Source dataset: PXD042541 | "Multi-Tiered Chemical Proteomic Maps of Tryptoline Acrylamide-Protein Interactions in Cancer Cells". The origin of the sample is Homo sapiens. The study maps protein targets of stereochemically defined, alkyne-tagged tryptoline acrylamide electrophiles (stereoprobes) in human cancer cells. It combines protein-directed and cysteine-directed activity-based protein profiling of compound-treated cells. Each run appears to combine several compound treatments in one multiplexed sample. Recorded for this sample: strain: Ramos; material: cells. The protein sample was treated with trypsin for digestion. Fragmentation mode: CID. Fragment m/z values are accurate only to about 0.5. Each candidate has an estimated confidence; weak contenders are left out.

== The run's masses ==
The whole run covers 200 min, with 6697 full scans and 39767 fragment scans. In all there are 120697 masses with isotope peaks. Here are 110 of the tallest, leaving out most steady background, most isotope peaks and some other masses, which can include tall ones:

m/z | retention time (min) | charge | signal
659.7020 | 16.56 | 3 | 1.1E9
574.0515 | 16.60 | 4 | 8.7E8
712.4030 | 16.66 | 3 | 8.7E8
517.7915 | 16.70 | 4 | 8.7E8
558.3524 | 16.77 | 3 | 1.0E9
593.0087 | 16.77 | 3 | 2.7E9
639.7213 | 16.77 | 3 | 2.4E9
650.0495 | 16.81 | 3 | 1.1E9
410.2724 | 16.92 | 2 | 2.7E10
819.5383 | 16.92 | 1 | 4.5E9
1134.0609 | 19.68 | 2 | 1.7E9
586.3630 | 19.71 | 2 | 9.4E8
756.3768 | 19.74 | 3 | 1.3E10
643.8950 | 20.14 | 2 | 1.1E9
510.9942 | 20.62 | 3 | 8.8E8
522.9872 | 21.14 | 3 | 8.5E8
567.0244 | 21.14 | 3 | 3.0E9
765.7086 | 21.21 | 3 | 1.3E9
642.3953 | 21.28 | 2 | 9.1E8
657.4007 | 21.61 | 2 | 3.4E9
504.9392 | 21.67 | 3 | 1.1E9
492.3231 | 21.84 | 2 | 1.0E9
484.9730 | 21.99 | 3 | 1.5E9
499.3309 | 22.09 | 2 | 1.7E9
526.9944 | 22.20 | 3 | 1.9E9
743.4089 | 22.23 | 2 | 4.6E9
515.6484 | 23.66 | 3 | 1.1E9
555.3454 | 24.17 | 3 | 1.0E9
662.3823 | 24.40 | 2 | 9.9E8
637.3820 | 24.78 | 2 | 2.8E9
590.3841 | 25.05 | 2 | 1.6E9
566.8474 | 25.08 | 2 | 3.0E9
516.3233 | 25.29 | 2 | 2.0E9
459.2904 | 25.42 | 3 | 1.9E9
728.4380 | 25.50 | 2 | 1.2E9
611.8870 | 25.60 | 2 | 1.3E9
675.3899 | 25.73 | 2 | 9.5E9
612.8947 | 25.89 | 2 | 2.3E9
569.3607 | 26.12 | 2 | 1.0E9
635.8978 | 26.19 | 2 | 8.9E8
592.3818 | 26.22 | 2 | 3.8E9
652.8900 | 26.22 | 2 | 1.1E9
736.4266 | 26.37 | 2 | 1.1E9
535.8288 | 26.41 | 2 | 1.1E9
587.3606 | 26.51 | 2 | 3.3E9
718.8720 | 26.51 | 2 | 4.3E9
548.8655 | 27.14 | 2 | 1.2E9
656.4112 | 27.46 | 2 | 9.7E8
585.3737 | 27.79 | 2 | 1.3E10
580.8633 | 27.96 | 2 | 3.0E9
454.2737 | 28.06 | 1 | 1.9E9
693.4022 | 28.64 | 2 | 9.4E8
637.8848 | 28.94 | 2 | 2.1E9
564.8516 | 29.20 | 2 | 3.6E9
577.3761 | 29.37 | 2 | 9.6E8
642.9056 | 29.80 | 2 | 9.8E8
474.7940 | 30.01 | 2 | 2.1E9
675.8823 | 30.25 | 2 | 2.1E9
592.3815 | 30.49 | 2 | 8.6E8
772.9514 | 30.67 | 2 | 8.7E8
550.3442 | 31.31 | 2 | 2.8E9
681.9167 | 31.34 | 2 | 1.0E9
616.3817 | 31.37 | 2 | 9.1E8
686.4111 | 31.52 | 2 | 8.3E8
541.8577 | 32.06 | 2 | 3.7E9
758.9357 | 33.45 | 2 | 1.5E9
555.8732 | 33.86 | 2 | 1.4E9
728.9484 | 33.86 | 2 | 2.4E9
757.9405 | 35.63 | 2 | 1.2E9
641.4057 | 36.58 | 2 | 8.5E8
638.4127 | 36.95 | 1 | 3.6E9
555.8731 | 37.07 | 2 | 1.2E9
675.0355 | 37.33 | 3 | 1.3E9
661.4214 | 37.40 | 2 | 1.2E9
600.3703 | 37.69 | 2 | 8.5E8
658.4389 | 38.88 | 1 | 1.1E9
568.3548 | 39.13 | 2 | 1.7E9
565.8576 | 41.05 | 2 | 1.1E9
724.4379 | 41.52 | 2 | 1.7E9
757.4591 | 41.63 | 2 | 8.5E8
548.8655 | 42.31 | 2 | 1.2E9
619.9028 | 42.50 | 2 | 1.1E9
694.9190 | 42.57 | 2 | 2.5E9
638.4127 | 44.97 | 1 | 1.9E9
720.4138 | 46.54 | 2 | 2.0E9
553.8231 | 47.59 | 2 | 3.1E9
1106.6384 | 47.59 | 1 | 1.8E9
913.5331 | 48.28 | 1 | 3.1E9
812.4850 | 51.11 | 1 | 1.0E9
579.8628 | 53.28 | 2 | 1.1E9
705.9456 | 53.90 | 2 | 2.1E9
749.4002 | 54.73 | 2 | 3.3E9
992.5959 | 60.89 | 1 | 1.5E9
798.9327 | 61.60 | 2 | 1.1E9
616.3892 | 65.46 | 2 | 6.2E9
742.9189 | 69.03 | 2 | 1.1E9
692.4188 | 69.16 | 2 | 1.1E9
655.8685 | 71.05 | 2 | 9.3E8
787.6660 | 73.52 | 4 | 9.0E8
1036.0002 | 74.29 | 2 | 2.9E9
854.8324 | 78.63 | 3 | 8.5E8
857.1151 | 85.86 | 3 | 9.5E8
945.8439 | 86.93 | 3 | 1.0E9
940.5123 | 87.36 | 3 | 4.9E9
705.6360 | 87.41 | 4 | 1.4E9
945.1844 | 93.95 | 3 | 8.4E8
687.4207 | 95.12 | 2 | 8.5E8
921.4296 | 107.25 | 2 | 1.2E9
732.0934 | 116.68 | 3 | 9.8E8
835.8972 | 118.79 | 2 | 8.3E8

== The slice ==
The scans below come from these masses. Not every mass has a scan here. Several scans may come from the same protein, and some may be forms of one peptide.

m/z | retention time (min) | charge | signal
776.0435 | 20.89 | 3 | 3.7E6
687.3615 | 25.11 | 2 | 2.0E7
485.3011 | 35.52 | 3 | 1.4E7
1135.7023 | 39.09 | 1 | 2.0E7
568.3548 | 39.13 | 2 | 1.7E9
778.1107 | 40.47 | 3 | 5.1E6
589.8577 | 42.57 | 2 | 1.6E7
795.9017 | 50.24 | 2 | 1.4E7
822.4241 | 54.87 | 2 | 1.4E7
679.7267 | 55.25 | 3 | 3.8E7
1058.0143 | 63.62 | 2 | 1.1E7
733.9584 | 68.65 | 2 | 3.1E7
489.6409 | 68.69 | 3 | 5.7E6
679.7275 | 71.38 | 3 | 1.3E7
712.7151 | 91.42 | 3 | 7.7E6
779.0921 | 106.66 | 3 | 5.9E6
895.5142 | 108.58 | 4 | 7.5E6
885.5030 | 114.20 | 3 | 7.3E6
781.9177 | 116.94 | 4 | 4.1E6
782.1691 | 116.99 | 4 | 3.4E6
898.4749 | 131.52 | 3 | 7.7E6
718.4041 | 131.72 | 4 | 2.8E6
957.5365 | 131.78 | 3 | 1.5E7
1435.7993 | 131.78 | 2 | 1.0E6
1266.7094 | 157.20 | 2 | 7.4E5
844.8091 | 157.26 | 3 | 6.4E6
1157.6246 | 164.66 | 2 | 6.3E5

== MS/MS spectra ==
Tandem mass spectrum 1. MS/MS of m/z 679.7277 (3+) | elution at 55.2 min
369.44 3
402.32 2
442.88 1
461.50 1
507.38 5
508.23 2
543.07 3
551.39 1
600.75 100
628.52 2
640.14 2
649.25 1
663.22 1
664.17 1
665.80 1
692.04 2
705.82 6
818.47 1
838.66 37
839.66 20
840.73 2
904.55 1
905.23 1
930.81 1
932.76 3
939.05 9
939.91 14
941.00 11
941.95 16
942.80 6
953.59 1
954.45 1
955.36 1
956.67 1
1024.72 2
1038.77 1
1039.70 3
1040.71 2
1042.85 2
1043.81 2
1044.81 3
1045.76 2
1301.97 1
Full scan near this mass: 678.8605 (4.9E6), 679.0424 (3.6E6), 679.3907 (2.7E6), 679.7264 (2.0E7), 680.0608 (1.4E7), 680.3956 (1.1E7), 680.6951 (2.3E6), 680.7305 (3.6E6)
Interpreted peaks:
628.52,y5
838.66,y7
369.44,b1^2+
507.38,b3^2+
543.07,b4^2+
600.75,b5^2+
705.82,b7^2+
839.66,y7 isotope
ID: [TMTpro]-K[TMTpro]FEADPLPENIR
Certainty: confident

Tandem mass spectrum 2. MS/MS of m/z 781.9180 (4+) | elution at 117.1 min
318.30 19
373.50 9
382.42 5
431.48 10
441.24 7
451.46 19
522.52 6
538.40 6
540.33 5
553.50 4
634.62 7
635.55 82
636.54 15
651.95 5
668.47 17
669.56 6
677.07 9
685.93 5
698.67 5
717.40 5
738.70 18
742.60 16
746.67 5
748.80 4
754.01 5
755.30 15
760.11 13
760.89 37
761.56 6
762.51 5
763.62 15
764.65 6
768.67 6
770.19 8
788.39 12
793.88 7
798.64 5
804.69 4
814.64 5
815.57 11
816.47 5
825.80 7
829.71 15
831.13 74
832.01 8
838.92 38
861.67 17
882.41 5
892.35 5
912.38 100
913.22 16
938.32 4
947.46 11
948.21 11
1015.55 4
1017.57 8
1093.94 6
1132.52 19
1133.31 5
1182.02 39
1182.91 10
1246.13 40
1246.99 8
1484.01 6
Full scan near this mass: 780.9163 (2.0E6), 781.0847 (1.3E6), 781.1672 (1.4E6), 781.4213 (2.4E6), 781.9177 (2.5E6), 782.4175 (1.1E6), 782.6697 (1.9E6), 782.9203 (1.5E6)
Interpreted peaks:
451.46,y1
538.40,y2
635.55,y3
318.30,y3^2+
763.62,y4
382.42,y4^2+
651.95,y9^2+
825.80,y12^2+
882.41,y13^2+
738.70,b9^2+
838.92,b11^2+
912.38,b12^2+
1132.52,b16^2+
755.30,b16^3+
1182.02,b17^2+
788.39,b17^3+
831.13,b18^3+
829.71,b11-H2O^2+
636.54,y3 isotope
764.65,y4 isotope
ID: [TMTpro]-HREDIEDYISLFPLDDVQPSK[TMTpro]
Certainty: fairly confident

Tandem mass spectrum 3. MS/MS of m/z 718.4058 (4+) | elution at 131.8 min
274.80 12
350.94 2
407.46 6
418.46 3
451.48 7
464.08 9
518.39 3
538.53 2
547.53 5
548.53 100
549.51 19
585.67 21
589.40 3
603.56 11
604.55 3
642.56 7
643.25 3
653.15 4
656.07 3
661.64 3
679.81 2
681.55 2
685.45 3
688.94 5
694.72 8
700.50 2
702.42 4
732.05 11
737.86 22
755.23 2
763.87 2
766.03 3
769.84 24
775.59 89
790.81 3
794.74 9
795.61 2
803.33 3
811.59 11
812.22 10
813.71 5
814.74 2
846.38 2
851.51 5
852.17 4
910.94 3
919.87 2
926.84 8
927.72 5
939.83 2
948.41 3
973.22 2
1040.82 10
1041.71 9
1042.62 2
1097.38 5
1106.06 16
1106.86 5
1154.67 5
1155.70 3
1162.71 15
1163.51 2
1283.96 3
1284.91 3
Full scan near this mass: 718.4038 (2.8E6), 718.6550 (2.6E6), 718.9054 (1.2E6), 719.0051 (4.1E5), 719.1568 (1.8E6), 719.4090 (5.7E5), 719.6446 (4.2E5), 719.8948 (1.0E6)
Interpreted peaks:
451.48,y1
548.53,y2
274.80,y2^2+
661.64,y3
1162.71,y7
794.74,y11^2+
851.51,y12^2+
973.22,y14^2+
418.46,b1
603.56,b3
700.50,b4
813.71,b5
926.84,b6
464.08,b6^2+
1040.82,b7
585.67,b8^2+
1283.96,b9
755.23,b11^2+
811.59,b12^2+
1106.06,b17^2+
549.51,y2 isotope
604.55,b3 isotope
814.74,b5 isotope
927.72,b6 isotope
1163.51,y7 isotope
1284.91,b9 isotope
ID: [TMTpro]-LGQPLLNENPQLSEGWEIPK[TMTpro]
Certainty: confident

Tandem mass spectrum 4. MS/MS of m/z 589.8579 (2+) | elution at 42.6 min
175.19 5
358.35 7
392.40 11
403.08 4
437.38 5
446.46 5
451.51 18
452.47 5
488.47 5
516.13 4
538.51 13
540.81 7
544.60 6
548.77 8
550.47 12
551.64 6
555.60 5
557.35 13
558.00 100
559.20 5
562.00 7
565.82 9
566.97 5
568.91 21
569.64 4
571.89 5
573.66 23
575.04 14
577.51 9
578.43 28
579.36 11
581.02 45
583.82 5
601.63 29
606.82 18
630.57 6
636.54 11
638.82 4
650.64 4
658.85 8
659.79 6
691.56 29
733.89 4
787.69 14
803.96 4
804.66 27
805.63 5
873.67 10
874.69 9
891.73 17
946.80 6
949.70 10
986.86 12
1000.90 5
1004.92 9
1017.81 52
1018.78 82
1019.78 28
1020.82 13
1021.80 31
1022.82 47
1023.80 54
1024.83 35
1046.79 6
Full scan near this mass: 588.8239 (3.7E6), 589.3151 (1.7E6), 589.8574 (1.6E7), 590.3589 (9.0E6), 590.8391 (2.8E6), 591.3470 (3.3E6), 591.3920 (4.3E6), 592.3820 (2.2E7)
Interpreted peaks:
175.19,y1
488.47,y4
601.63,y5
787.69,y7
392.40,b1
578.43,b3
691.56,b4
804.66,b5
891.73,b6
1004.92,b7
358.35,y3-NH3
873.67,b6-H2O
986.86,b7-H2O
550.47,a3
581.02,precursor-H2O^2+
579.36,b3 isotope
805.63,b5 isotope
ID: [TMTpro]-SGELISLR
Certainty: confident

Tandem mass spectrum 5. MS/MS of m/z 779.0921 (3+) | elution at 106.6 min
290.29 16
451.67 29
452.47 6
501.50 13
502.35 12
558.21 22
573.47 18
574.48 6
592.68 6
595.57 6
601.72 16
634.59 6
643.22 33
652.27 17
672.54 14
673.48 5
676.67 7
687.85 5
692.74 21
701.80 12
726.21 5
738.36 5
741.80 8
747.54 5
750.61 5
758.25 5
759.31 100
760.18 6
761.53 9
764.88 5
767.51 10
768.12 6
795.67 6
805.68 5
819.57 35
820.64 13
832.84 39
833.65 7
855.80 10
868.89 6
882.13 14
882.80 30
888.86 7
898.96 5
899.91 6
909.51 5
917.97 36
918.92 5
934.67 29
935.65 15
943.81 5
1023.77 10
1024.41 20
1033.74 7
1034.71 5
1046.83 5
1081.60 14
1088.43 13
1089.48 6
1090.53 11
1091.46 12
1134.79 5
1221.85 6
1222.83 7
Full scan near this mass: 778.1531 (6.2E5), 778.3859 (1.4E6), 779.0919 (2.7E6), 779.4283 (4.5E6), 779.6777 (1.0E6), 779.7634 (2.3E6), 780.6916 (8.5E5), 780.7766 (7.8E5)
Interpreted peaks:
290.29,y2
502.35,y4
573.47,y5
672.54,y6
819.57,y7
934.67,y8
1033.74,y9
1134.79,y10
1221.85,y11
501.50,b6^2+
558.21,b7^2+
601.72,b8^2+
652.27,b9^2+
701.80,b10^2+
759.31,b11^2+
832.84,b12^2+
882.13,b13^2+
917.97,b14^2+
1023.77,b16^2+
643.22,b9-H2O^2+
692.74,b10-H2O^2+
574.48,y5 isotope
673.48,y6 isotope
820.64,y7 isotope
935.65,y8 isotope
1034.71,y9 isotope
ID: [TMTpro]-RVVNEVLSTVDFVAPDDR
Certainty: confident

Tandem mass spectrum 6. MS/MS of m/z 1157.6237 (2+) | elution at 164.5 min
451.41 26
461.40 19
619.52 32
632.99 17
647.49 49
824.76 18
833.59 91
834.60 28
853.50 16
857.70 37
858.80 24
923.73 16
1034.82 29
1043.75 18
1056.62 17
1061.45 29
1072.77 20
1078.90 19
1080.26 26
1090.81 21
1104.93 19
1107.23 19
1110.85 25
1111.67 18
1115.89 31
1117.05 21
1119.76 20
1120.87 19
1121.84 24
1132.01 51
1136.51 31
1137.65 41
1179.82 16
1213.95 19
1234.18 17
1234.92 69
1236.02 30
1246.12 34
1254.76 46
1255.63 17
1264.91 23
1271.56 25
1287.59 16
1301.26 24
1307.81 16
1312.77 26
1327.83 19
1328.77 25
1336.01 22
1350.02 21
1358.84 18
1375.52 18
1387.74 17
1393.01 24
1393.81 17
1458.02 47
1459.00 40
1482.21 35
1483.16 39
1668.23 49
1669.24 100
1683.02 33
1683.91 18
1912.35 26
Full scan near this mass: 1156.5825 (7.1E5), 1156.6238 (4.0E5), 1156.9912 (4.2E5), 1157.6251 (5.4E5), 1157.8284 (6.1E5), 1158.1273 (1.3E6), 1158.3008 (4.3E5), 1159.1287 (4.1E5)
Interpreted peaks:
833.59,y7
1458.02,y13
1668.23,y15
461.40,b2
647.49,b3
857.70,b5
1482.21,b11
1912.35,b15
619.52,a3
1110.85,a8
834.60,y7 isotope
858.80,b5 isotope
1459.00,y13 isotope
1483.16,b11 isotope
ID: [TMTpro]-VGWPLPAIEVDFPEGIDR
Certainty: fairly confident

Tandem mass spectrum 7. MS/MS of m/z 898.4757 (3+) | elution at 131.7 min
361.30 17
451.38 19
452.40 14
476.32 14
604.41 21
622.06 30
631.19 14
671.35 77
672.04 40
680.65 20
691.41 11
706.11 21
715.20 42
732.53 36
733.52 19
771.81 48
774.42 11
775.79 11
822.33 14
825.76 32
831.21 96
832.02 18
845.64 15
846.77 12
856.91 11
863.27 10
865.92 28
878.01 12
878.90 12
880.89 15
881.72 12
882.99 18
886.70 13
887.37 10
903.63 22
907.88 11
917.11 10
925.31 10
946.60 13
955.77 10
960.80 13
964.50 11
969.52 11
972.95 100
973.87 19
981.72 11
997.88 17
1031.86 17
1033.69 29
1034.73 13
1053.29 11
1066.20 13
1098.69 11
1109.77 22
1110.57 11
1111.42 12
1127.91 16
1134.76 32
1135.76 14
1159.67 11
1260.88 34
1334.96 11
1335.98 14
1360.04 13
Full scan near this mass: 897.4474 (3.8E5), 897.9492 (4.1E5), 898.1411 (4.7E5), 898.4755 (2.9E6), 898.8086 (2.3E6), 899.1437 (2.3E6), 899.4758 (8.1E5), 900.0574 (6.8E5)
Interpreted peaks:
361.30,y2
476.32,y3
604.41,y4
732.53,y5
845.64,y6
946.60,y7
1033.69,y8
1134.76,y9
1334.96,y11
903.63,b5
1031.86,b6
1260.88,b8
1360.04,b9
831.21,b12^2+
925.31,b14^2+
981.72,b15^2+
1109.77,b17^2+
886.70,b5-NH3
715.20,b10-H2O^2+
771.81,b11-H2O^2+
972.95,b15-H2O^2+
733.52,y5 isotope
1034.73,y8 isotope
1135.76,y9 isotope
ID: [TMTpro]-QEELVQQTVSLTSTLQQDWR
Certainty: confident

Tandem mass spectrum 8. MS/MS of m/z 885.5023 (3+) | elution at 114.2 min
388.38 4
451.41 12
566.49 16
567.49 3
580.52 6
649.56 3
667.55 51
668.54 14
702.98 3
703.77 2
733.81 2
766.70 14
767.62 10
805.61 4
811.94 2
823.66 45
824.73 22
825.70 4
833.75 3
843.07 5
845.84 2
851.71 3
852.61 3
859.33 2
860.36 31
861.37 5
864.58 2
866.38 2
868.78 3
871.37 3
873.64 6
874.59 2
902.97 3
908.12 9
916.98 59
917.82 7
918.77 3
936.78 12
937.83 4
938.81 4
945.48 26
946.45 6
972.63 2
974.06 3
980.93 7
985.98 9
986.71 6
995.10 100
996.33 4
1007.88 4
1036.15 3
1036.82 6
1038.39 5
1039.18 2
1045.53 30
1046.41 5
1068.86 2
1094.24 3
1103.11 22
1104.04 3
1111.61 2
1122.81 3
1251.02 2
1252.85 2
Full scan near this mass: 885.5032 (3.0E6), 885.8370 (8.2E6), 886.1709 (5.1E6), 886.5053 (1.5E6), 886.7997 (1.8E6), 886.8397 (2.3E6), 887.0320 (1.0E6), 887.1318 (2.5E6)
Interpreted peaks:
451.41,y1
566.49,y2
667.55,y3
766.70,y4
823.66,y5
936.78,y6
1007.88,y7
1122.81,y8
1038.39,y17^2+
580.52,b2
833.75,b5
860.36,b13^2+
916.98,b14^2+
945.48,b15^2+
1045.53,b17^2+
985.98,b16-H2O^2+
567.49,y2 isotope
668.54,y3 isotope
937.83,y6 isotope
ID: FK[TMTpro]PGVISEELQDALGVTDK[TMTpro]
Certainty: confident

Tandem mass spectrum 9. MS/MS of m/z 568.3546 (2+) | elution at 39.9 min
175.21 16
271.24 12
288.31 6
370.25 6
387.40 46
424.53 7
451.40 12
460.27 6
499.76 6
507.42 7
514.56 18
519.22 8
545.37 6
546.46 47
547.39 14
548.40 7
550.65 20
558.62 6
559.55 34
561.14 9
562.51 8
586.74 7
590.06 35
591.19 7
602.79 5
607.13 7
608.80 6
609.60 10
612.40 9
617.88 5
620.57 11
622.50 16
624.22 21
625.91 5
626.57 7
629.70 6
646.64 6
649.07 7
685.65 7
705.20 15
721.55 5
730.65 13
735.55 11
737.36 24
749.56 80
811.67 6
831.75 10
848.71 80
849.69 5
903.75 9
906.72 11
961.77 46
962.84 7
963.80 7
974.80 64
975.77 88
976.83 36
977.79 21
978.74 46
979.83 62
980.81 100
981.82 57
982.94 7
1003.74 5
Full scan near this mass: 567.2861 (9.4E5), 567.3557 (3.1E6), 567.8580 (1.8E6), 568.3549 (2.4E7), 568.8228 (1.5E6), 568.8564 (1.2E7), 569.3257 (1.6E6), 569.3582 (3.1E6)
Interpreted peaks:
175.21,y1
288.31,y2
387.40,y3
730.65,y6
507.42,b2
620.57,b3
749.56,b4
848.71,b5
961.77,b6
271.24,y2-NH3
721.55,a4
559.55,precursor-H2O^2+
849.69,b5 isotope
962.84,b6 isotope
ID: [TMTpro]-TTLEVLR
Certainty: fairly confident

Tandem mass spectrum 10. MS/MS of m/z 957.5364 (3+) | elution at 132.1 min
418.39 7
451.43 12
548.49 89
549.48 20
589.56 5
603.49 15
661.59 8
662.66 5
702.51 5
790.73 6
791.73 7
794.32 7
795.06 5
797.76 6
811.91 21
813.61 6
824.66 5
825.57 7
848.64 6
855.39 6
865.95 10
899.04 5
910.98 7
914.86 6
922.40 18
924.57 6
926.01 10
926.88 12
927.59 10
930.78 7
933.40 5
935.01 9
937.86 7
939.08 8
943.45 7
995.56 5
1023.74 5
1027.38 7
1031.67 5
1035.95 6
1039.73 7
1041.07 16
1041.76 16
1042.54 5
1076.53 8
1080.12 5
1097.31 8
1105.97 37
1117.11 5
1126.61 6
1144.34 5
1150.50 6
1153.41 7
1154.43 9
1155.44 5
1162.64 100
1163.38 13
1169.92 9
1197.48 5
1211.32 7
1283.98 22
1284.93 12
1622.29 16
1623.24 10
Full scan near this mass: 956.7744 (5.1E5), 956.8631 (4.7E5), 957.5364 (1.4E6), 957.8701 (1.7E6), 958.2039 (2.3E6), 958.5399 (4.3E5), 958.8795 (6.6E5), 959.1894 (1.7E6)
Same neutral mass as scan 3, at another charge and at about the same time. The peaks in common include that scan's b5, b6, b9, b12^2+, b17^2+, y1, y2 and y3.
Interpreted peaks:
451.43,y1
548.49,y2
661.59,y3
790.73,y4
418.39,b1
603.49,b3
813.61,b5
926.88,b6
1169.92,b8
1283.98,b9
1622.29,b12
811.91,b12^2+
855.39,b13^2+
1105.97,b17^2+
1023.74,b7-NH3
939.08,b15-H2O^2+
1153.41,b18-H2O^2+
1041.07,b16^2+ or b7
549.48,y2 isotope
1284.93,b9 isotope
1623.24,b12 isotope
ID: [TMTpro]-LGQPLLNENPQLSEGWEIPK[TMTpro]
Certainty: confident

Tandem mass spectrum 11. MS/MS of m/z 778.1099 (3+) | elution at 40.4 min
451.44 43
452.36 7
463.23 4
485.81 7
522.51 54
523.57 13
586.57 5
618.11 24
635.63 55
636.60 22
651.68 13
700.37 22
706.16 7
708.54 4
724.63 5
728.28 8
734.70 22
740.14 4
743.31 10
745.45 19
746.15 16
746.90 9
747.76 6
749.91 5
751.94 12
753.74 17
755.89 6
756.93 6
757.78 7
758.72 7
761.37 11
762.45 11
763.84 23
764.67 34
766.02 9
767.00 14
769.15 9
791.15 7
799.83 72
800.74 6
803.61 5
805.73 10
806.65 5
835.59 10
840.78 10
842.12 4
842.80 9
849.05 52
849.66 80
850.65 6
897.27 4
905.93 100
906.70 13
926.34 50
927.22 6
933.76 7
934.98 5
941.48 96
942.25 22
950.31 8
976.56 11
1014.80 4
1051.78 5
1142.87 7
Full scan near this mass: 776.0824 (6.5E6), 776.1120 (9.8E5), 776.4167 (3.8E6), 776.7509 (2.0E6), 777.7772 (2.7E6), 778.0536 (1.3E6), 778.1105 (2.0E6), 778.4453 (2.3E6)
Interpreted peaks:
451.44,y1
522.51,y2
635.63,y3
734.70,y4
805.73,y5
933.76,y6
1014.80,b6
1142.87,b7
763.84,b10^2+
799.83,b11^2+
849.05,b12^2+
905.93,b13^2+
941.48,b14^2+
452.36,y1 isotope
523.57,y2 isotope
636.60,y3 isotope
806.65,y5 isotope
ID: [TMTpro]-HMQAELQQQQAVLAK[TMTpro] at M+1
Certainty: tentative
Other candidates: [TMTpro]-HMQAELQQ[Deamidated]QQAVLAK[TMTpro] [doubtful]; [TMTpro]-HMQAELQ[Deamidated]QQQAVLAK[TMTpro] [doubtful]; [TMTpro]-HMQ[Deamidated]AELQQQQAVLAK[TMTpro] [doubtful]
The extra dalton could be deamidation or an isotope peak.

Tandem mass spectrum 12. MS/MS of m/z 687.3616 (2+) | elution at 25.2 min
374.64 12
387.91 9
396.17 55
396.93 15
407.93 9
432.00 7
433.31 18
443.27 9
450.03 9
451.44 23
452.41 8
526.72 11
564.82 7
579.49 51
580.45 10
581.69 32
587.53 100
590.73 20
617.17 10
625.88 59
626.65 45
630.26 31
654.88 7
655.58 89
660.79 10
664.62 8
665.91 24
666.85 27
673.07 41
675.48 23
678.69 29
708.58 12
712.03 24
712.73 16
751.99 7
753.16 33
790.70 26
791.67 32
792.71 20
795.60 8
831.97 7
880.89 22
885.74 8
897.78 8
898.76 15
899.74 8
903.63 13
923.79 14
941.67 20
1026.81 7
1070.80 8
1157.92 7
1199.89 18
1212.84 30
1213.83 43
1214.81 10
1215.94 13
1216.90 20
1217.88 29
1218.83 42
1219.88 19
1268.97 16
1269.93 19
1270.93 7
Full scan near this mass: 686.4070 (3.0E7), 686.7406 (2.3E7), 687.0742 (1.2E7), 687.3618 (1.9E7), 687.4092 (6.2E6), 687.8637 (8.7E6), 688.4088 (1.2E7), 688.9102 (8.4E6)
Interpreted peaks:
451.44,y3
579.49,y4
941.67,y7
708.58,b3
795.60,b4
923.79,b5
1070.80,b6
1199.89,b7
433.31,b1 or y3-H2O
678.69,precursor-H2O^2+
452.41,y3 isotope
ID: [TMTpro]-QFQSQFER
Certainty: fairly confident

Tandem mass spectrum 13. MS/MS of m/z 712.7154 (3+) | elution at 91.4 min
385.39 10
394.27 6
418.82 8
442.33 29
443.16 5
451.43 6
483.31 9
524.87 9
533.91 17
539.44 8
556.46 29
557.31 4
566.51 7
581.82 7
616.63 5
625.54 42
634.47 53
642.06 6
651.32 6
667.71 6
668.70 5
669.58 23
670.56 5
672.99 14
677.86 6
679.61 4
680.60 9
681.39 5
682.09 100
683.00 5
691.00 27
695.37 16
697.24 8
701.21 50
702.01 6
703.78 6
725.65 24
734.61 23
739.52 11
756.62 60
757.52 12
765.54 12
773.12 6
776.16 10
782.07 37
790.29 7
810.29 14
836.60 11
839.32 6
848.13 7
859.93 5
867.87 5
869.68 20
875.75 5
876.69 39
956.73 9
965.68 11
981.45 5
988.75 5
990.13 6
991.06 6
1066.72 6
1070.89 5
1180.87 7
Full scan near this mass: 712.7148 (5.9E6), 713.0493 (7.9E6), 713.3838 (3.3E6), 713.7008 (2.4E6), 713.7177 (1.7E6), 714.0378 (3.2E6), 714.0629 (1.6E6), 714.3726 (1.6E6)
Interpreted peaks:
385.39,y3
442.33,y4
556.46,y5
669.58,y6
756.62,y7
869.68,y8
956.73,y9
765.54,b4
836.60,b5
418.82,b5^2+
965.68,b6
1066.72,b7
533.91,b7^2+
1180.87,b8
691.00,b10^2+
734.61,b11^2+
848.13,b13^2+
876.69,b14^2+
539.44,y5-NH3
739.52,y7-NH3
625.54,b9-H2O^2+
682.09,b10-H2O^2+
725.65,b11-H2O^2+
782.07,b12-H2O^2+
634.47,b3 or b9^2+
443.16,y4 isotope
557.31,y5 isotope
670.56,y6 isotope
757.52,y7 isotope
ID: [TMTpro]-LDTMAETNSISLNGPLR
Certainty: confident

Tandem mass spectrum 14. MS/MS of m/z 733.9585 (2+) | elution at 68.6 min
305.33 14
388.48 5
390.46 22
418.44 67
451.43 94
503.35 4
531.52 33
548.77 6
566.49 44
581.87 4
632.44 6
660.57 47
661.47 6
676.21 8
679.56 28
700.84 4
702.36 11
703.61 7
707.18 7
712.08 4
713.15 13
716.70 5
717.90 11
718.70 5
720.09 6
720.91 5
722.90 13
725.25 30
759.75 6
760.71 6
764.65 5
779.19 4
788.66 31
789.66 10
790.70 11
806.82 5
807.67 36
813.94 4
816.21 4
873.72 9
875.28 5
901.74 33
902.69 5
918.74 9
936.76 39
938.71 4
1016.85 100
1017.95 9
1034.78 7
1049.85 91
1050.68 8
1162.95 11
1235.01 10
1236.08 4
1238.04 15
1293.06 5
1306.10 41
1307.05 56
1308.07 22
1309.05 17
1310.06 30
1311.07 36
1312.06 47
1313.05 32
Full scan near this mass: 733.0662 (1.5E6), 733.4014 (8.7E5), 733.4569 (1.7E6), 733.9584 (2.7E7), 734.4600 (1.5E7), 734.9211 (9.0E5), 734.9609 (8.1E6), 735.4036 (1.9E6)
Interpreted peaks:
451.43,y1
566.49,y2
679.56,y3
807.67,y4
936.76,y5
1049.85,y6
418.44,b1
531.52,b2
660.57,b3
788.66,b4
901.74,b5
1016.85,b6
790.70,y4-NH3
918.74,y5-H2O
390.46,a1
632.44,a3
873.72,a5
725.25,precursor-H2O^2+
902.69,b5 isotope
1017.95,b6 isotope
1050.68,y6 isotope
ID: [TMTpro]-ILEQIDK[TMTpro]
Certainty: confident

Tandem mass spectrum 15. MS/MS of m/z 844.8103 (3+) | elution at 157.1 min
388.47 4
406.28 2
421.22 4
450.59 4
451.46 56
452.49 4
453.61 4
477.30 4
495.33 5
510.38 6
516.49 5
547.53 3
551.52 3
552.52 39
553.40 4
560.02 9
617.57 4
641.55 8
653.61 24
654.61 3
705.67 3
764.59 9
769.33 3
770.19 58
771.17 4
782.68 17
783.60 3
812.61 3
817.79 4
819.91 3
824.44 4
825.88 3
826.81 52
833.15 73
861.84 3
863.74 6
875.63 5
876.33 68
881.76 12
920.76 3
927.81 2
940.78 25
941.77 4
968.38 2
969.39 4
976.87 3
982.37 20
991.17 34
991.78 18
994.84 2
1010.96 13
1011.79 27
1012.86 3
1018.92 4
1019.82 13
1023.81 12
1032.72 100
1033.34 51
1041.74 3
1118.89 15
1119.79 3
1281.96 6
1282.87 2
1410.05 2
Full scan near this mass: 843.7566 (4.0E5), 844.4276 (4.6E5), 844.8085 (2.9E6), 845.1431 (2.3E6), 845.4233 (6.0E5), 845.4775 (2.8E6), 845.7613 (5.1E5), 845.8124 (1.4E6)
Interpreted peaks:
451.46,y1
552.52,y2
653.61,y3
782.68,y4
881.76,y5
994.84,y6
547.53,b2
920.76,b5
1019.82,b6
1118.89,b7
560.02,b7^2+
1281.96,b8
641.55,b8^2+
1410.05,b9
705.67,b9^2+
770.19,b10^2+
826.81,b11^2+
876.33,b12^2+
940.78,b13^2+
991.17,b14^2+
764.59,y4-H2O
863.74,y5-H2O
976.87,y6-H2O
617.57,y8-H2O^2+
982.37,b14-H2O^2+
1032.72,b15-H2O^2+
452.49,y1 isotope
553.40,y2 isotope
654.61,y3 isotope
783.60,y4 isotope
1119.79,b7 isotope
1282.87,b8 isotope
ID: [TMTpro]-ELPEFVVYQEIVETTK[TMTpro]
Certainty: confident

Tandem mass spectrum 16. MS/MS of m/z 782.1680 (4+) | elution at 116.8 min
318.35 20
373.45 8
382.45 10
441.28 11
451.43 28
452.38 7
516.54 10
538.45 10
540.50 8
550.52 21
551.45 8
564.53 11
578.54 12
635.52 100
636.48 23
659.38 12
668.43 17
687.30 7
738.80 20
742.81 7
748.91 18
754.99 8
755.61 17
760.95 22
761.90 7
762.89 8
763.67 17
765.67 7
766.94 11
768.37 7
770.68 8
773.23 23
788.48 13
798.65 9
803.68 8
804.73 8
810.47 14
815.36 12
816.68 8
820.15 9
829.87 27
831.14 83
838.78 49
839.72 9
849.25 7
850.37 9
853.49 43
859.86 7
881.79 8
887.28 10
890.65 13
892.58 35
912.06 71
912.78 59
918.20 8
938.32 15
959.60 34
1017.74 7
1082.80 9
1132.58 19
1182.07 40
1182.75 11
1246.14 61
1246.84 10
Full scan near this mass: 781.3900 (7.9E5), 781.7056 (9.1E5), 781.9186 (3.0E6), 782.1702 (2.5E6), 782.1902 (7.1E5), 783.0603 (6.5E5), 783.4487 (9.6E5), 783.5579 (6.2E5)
Interpreted peaks:
451.43,y1
538.45,y2
635.52,y3
318.35,y3^2+
763.67,y4
382.45,y4^2+
738.80,b9^2+
838.78,b11^2+
912.06,b12^2+
1182.07,b17^2+
788.48,b17^3+
831.14,b18^3+
892.58,b20^3+
959.60,y6-H2O
1182.75,b7-NH3
773.23,b10-H2O^2+ or y11-H2O^2+
452.38,y1 isotope
636.48,y3 isotope
ID: [TMTpro]-HREDIEDYISLFPLDDVQPSK[TMTpro] at M+1
Certainty: leaning

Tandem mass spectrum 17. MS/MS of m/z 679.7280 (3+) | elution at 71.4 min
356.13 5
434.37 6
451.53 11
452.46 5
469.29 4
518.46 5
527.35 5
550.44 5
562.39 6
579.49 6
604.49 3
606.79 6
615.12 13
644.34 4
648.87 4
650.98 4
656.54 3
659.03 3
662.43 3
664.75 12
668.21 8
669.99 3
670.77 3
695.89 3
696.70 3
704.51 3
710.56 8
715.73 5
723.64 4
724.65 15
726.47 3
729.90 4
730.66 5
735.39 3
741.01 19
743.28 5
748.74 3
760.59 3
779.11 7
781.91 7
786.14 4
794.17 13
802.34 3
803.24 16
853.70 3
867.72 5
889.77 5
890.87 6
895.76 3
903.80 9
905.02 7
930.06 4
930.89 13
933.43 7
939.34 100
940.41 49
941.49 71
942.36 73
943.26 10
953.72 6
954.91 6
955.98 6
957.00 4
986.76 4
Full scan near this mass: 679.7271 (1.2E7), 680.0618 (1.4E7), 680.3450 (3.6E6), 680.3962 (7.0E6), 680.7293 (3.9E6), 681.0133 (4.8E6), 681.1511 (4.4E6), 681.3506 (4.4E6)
Interpreted peaks:
451.53,y1
579.49,y2
710.56,y3
604.49,b3
760.59,b4
615.12,b8^2+
664.75,b9^2+
794.17,b11^2+
ID: [TMTpro]-EGLRPLEEVMQK[TMTpro]
Certainty: fairly confident

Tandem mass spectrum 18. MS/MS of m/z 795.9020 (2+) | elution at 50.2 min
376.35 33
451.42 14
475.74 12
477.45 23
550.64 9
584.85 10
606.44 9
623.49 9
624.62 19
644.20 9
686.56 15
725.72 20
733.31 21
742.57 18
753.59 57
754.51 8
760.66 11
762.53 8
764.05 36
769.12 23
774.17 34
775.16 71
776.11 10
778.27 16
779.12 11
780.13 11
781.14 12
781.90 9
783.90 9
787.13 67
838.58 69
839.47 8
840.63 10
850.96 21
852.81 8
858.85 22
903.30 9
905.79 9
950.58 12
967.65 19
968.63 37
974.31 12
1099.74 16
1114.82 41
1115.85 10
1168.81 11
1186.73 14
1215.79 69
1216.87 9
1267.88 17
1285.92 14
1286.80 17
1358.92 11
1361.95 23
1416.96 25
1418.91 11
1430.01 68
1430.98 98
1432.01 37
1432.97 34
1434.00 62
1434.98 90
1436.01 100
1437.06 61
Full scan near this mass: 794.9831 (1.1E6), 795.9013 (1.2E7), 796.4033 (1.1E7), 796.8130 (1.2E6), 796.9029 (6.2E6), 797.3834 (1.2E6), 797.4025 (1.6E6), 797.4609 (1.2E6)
Interpreted peaks:
623.49,y5
838.58,y7
967.65,y8
1114.82,y9
1215.79,y10
376.35,b1
477.45,b2
624.62,b3
753.59,b4
840.63,b5
968.63,b6
1099.74,b7
1186.73,b8
1285.92,b9
1416.96,b10
1168.81,b8-H2O
1267.88,b9-H2O
725.72,a4
606.44,b3-H2O or y5-NH3
950.58,b6-H2O or y8-NH3
787.13,precursor-H2O^2+
754.51,b4 isotope
839.47,y7 isotope
1115.85,y9 isotope
1216.87,y10 isotope
ID: [TMTpro]-ATFESQMSVMR
Certainty: confident

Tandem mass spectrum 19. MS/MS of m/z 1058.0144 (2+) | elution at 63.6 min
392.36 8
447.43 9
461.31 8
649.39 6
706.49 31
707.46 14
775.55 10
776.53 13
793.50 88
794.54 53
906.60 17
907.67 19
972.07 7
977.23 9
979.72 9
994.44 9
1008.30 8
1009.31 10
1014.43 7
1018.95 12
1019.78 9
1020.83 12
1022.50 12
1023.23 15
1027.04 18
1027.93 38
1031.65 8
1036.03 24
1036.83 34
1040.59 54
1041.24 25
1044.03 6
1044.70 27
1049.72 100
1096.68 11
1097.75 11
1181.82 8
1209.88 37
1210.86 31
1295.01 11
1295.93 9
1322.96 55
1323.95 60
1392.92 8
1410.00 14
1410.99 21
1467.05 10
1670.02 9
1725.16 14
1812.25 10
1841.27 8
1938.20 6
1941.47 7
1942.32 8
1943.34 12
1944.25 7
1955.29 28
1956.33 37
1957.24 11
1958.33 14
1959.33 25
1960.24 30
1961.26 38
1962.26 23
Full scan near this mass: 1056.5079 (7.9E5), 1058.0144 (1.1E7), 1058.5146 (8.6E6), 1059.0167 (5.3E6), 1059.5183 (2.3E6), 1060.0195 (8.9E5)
Interpreted peaks: none
ID: no confident match

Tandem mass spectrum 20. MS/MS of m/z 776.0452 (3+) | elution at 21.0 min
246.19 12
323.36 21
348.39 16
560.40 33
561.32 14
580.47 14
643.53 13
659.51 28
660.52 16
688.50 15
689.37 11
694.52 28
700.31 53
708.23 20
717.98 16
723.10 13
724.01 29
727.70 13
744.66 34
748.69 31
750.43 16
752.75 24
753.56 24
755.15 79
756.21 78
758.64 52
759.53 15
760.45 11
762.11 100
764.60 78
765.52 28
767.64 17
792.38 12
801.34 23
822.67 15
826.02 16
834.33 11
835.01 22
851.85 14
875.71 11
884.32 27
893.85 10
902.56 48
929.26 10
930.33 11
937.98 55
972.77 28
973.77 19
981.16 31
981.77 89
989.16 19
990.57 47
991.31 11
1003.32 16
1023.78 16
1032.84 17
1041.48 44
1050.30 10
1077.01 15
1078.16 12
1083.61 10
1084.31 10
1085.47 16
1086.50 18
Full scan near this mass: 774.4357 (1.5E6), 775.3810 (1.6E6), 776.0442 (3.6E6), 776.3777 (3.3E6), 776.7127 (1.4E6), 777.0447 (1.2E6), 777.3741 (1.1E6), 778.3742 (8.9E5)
Interpreted peaks: none
ID: no peptide assigned

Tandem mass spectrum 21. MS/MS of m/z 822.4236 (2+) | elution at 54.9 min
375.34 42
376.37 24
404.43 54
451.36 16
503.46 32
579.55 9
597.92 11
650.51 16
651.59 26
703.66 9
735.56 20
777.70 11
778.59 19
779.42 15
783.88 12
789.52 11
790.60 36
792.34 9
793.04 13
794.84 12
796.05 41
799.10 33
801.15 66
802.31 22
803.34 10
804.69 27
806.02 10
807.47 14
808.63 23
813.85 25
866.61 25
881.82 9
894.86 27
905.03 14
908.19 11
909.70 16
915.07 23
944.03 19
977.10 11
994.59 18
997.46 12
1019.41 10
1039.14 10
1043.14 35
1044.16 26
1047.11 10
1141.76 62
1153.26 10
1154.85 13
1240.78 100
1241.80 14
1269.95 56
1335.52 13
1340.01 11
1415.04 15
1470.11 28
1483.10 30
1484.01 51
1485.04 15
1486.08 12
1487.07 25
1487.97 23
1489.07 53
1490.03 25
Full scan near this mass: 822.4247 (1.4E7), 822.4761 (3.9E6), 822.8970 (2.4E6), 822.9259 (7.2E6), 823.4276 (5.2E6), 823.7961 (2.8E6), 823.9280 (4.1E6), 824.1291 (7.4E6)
Interpreted peaks:
375.34,y3
735.56,y7
866.61,y8
994.59,y9
1141.76,y10
1240.78,y11
404.43,b1
503.46,b2
650.51,b3
778.59,b4
909.70,b5
1154.85,b8
1269.95,b9
1470.11,b11
881.82,a5
813.85,precursor-H2O^2+
1241.80,y11 isotope
ID: [TMTpro]-VVFQMGTSDAER
Certainty: confident

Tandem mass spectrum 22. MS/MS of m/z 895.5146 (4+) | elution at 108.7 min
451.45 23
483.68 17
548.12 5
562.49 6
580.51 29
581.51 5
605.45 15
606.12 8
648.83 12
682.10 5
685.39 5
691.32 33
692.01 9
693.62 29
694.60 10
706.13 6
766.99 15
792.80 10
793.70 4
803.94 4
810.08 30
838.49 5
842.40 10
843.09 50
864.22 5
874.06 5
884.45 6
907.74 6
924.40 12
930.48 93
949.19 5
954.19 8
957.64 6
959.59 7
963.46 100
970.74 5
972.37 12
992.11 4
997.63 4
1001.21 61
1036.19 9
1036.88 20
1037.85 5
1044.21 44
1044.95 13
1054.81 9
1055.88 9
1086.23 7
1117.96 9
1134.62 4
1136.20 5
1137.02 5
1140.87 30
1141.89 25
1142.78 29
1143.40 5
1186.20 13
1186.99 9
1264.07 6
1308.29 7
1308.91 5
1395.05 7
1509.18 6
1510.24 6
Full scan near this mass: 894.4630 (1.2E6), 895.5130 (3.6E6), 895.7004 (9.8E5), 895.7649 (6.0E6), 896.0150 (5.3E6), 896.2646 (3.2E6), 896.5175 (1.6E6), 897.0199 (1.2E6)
Interpreted peaks:
451.45,y1
580.51,y2
693.62,y3
792.80,y4
907.74,y5
1054.81,y6
483.68,b3^2+
548.12,b4^2+
605.45,b5^2+
972.37,b9^2+
1036.19,b10^2+
691.32,b10^3+
562.49,y2-H2O
581.51,y2 isotope
694.60,y3 isotope
793.70,y4 isotope
ID: [TMTpro]-K[TMTpro]LDEDSLTK[TMTpro]QPEEVFDVLEK[TMTpro]
Certainty: confident

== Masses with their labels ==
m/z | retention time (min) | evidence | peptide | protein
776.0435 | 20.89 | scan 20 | not assigned | -
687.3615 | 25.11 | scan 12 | [TMTpro]-QFQSQFER | PI4K2B
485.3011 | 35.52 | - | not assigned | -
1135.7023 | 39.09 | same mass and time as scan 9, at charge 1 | [TMTpro]-TTLEVLR | SPAG5
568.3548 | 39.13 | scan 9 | [TMTpro]-TTLEVLR | SPAG5
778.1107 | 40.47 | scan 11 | [TMTpro]-HMQAELQQQQAVLAK[TMTpro] at M+1 (uncertain) | SPAG5
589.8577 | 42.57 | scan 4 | [TMTpro]-SGELISLR | SPAG5
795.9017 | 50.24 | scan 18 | [TMTpro]-ATFESQMSVMR | PI4K2B
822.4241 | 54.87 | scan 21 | [TMTpro]-VVFQMGTSDAER | DUS2
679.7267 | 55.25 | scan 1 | [TMTpro]-K[TMTpro]FEADPLPENIR | PI4K2B
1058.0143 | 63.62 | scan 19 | not assigned | -
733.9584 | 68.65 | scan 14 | [TMTpro]-ILEQIDK[TMTpro] | SPAG5
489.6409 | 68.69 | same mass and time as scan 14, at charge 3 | [TMTpro]-ILEQIDK[TMTpro] | SPAG5
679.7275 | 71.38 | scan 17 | [TMTpro]-EGLRPLEEVMQK[TMTpro] | DUS2
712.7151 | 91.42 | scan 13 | [TMTpro]-LDTMAETNSISLNGPLR | SPAG5
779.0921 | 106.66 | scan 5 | [TMTpro]-RVVNEVLSTVDFVAPDDR | DUS2
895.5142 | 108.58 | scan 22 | [TMTpro]-K[TMTpro]LDEDSLTK[TMTpro]QPEEVFDVLEK[TMTpro] | STK4
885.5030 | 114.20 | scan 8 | FK[TMTpro]PGVISEELQDALGVTDK[TMTpro] | ZCCHC8
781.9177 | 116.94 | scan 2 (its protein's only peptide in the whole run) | [TMTpro]-HREDIEDYISLFPLDDVQPSK[TMTpro] | MED24 (rests on one peptide)
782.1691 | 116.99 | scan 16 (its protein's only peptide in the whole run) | [TMTpro]-HREDIEDYISLFPLDDVQPSK[TMTpro] at M+1 (uncertain) | MED24, if the peptide is right (rests on one peptide)
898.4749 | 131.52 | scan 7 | [TMTpro]-QEELVQQTVSLTSTLQQDWR | SPAG5
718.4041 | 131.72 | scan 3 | [TMTpro]-LGQPLLNENPQLSEGWEIPK[TMTpro] | ZCCHC8
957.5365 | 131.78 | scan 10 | [TMTpro]-LGQPLLNENPQLSEGWEIPK[TMTpro] | ZCCHC8
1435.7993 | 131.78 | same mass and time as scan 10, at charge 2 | [TMTpro]-LGQPLLNENPQLSEGWEIPK[TMTpro] | ZCCHC8
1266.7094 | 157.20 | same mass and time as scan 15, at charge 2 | [TMTpro]-ELPEFVVYQEIVETTK[TMTpro] | DHX37
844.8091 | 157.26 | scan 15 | [TMTpro]-ELPEFVVYQEIVETTK[TMTpro] | DHX37
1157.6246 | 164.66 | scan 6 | [TMTpro]-VGWPLPAIEVDFPEGIDR | DHX37

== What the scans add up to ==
- Scans 1, 12 and 18: 3 peptides of Phosphatidylinositol 4-kinase type 2-beta (PI4K2B, Q8TCG2). These scans cover residues 272-283, 285-292 and 412-422 of its 481 residues.
- Scans 3, 8 and 10: 2 peptides of Zinc finger CCHC domain-containing protein 8 (ZCCHC8, Q6NZY4). These scans cover residues 183-202 and 286-304 of its 707 residues.
- Scans 4, 7, 9, 11, 13 and 14: 6 peptides of Sperm-associated antigen 5 (SPAG5, Q96R06). These scans cover residues 149-165, 627-646, 780-794, 826-832 and 1055-1069 of its 1193 residues.
- Scans 5, 17 and 21: 3 peptides of tRNA-dihydrouridine(20) synthase [NAD(P)+]-like (DUS2, Q9NX74). These scans cover residues 54-71, 84-95 and 255-266 of its 493 residues.
- Scans 6 and 15: 2 peptides of Probable ATP-dependent RNA helicase DHX37 (DHX37, Q8IY37). These scans cover residues 975-990 and 1043-1060 of its 1157 residues.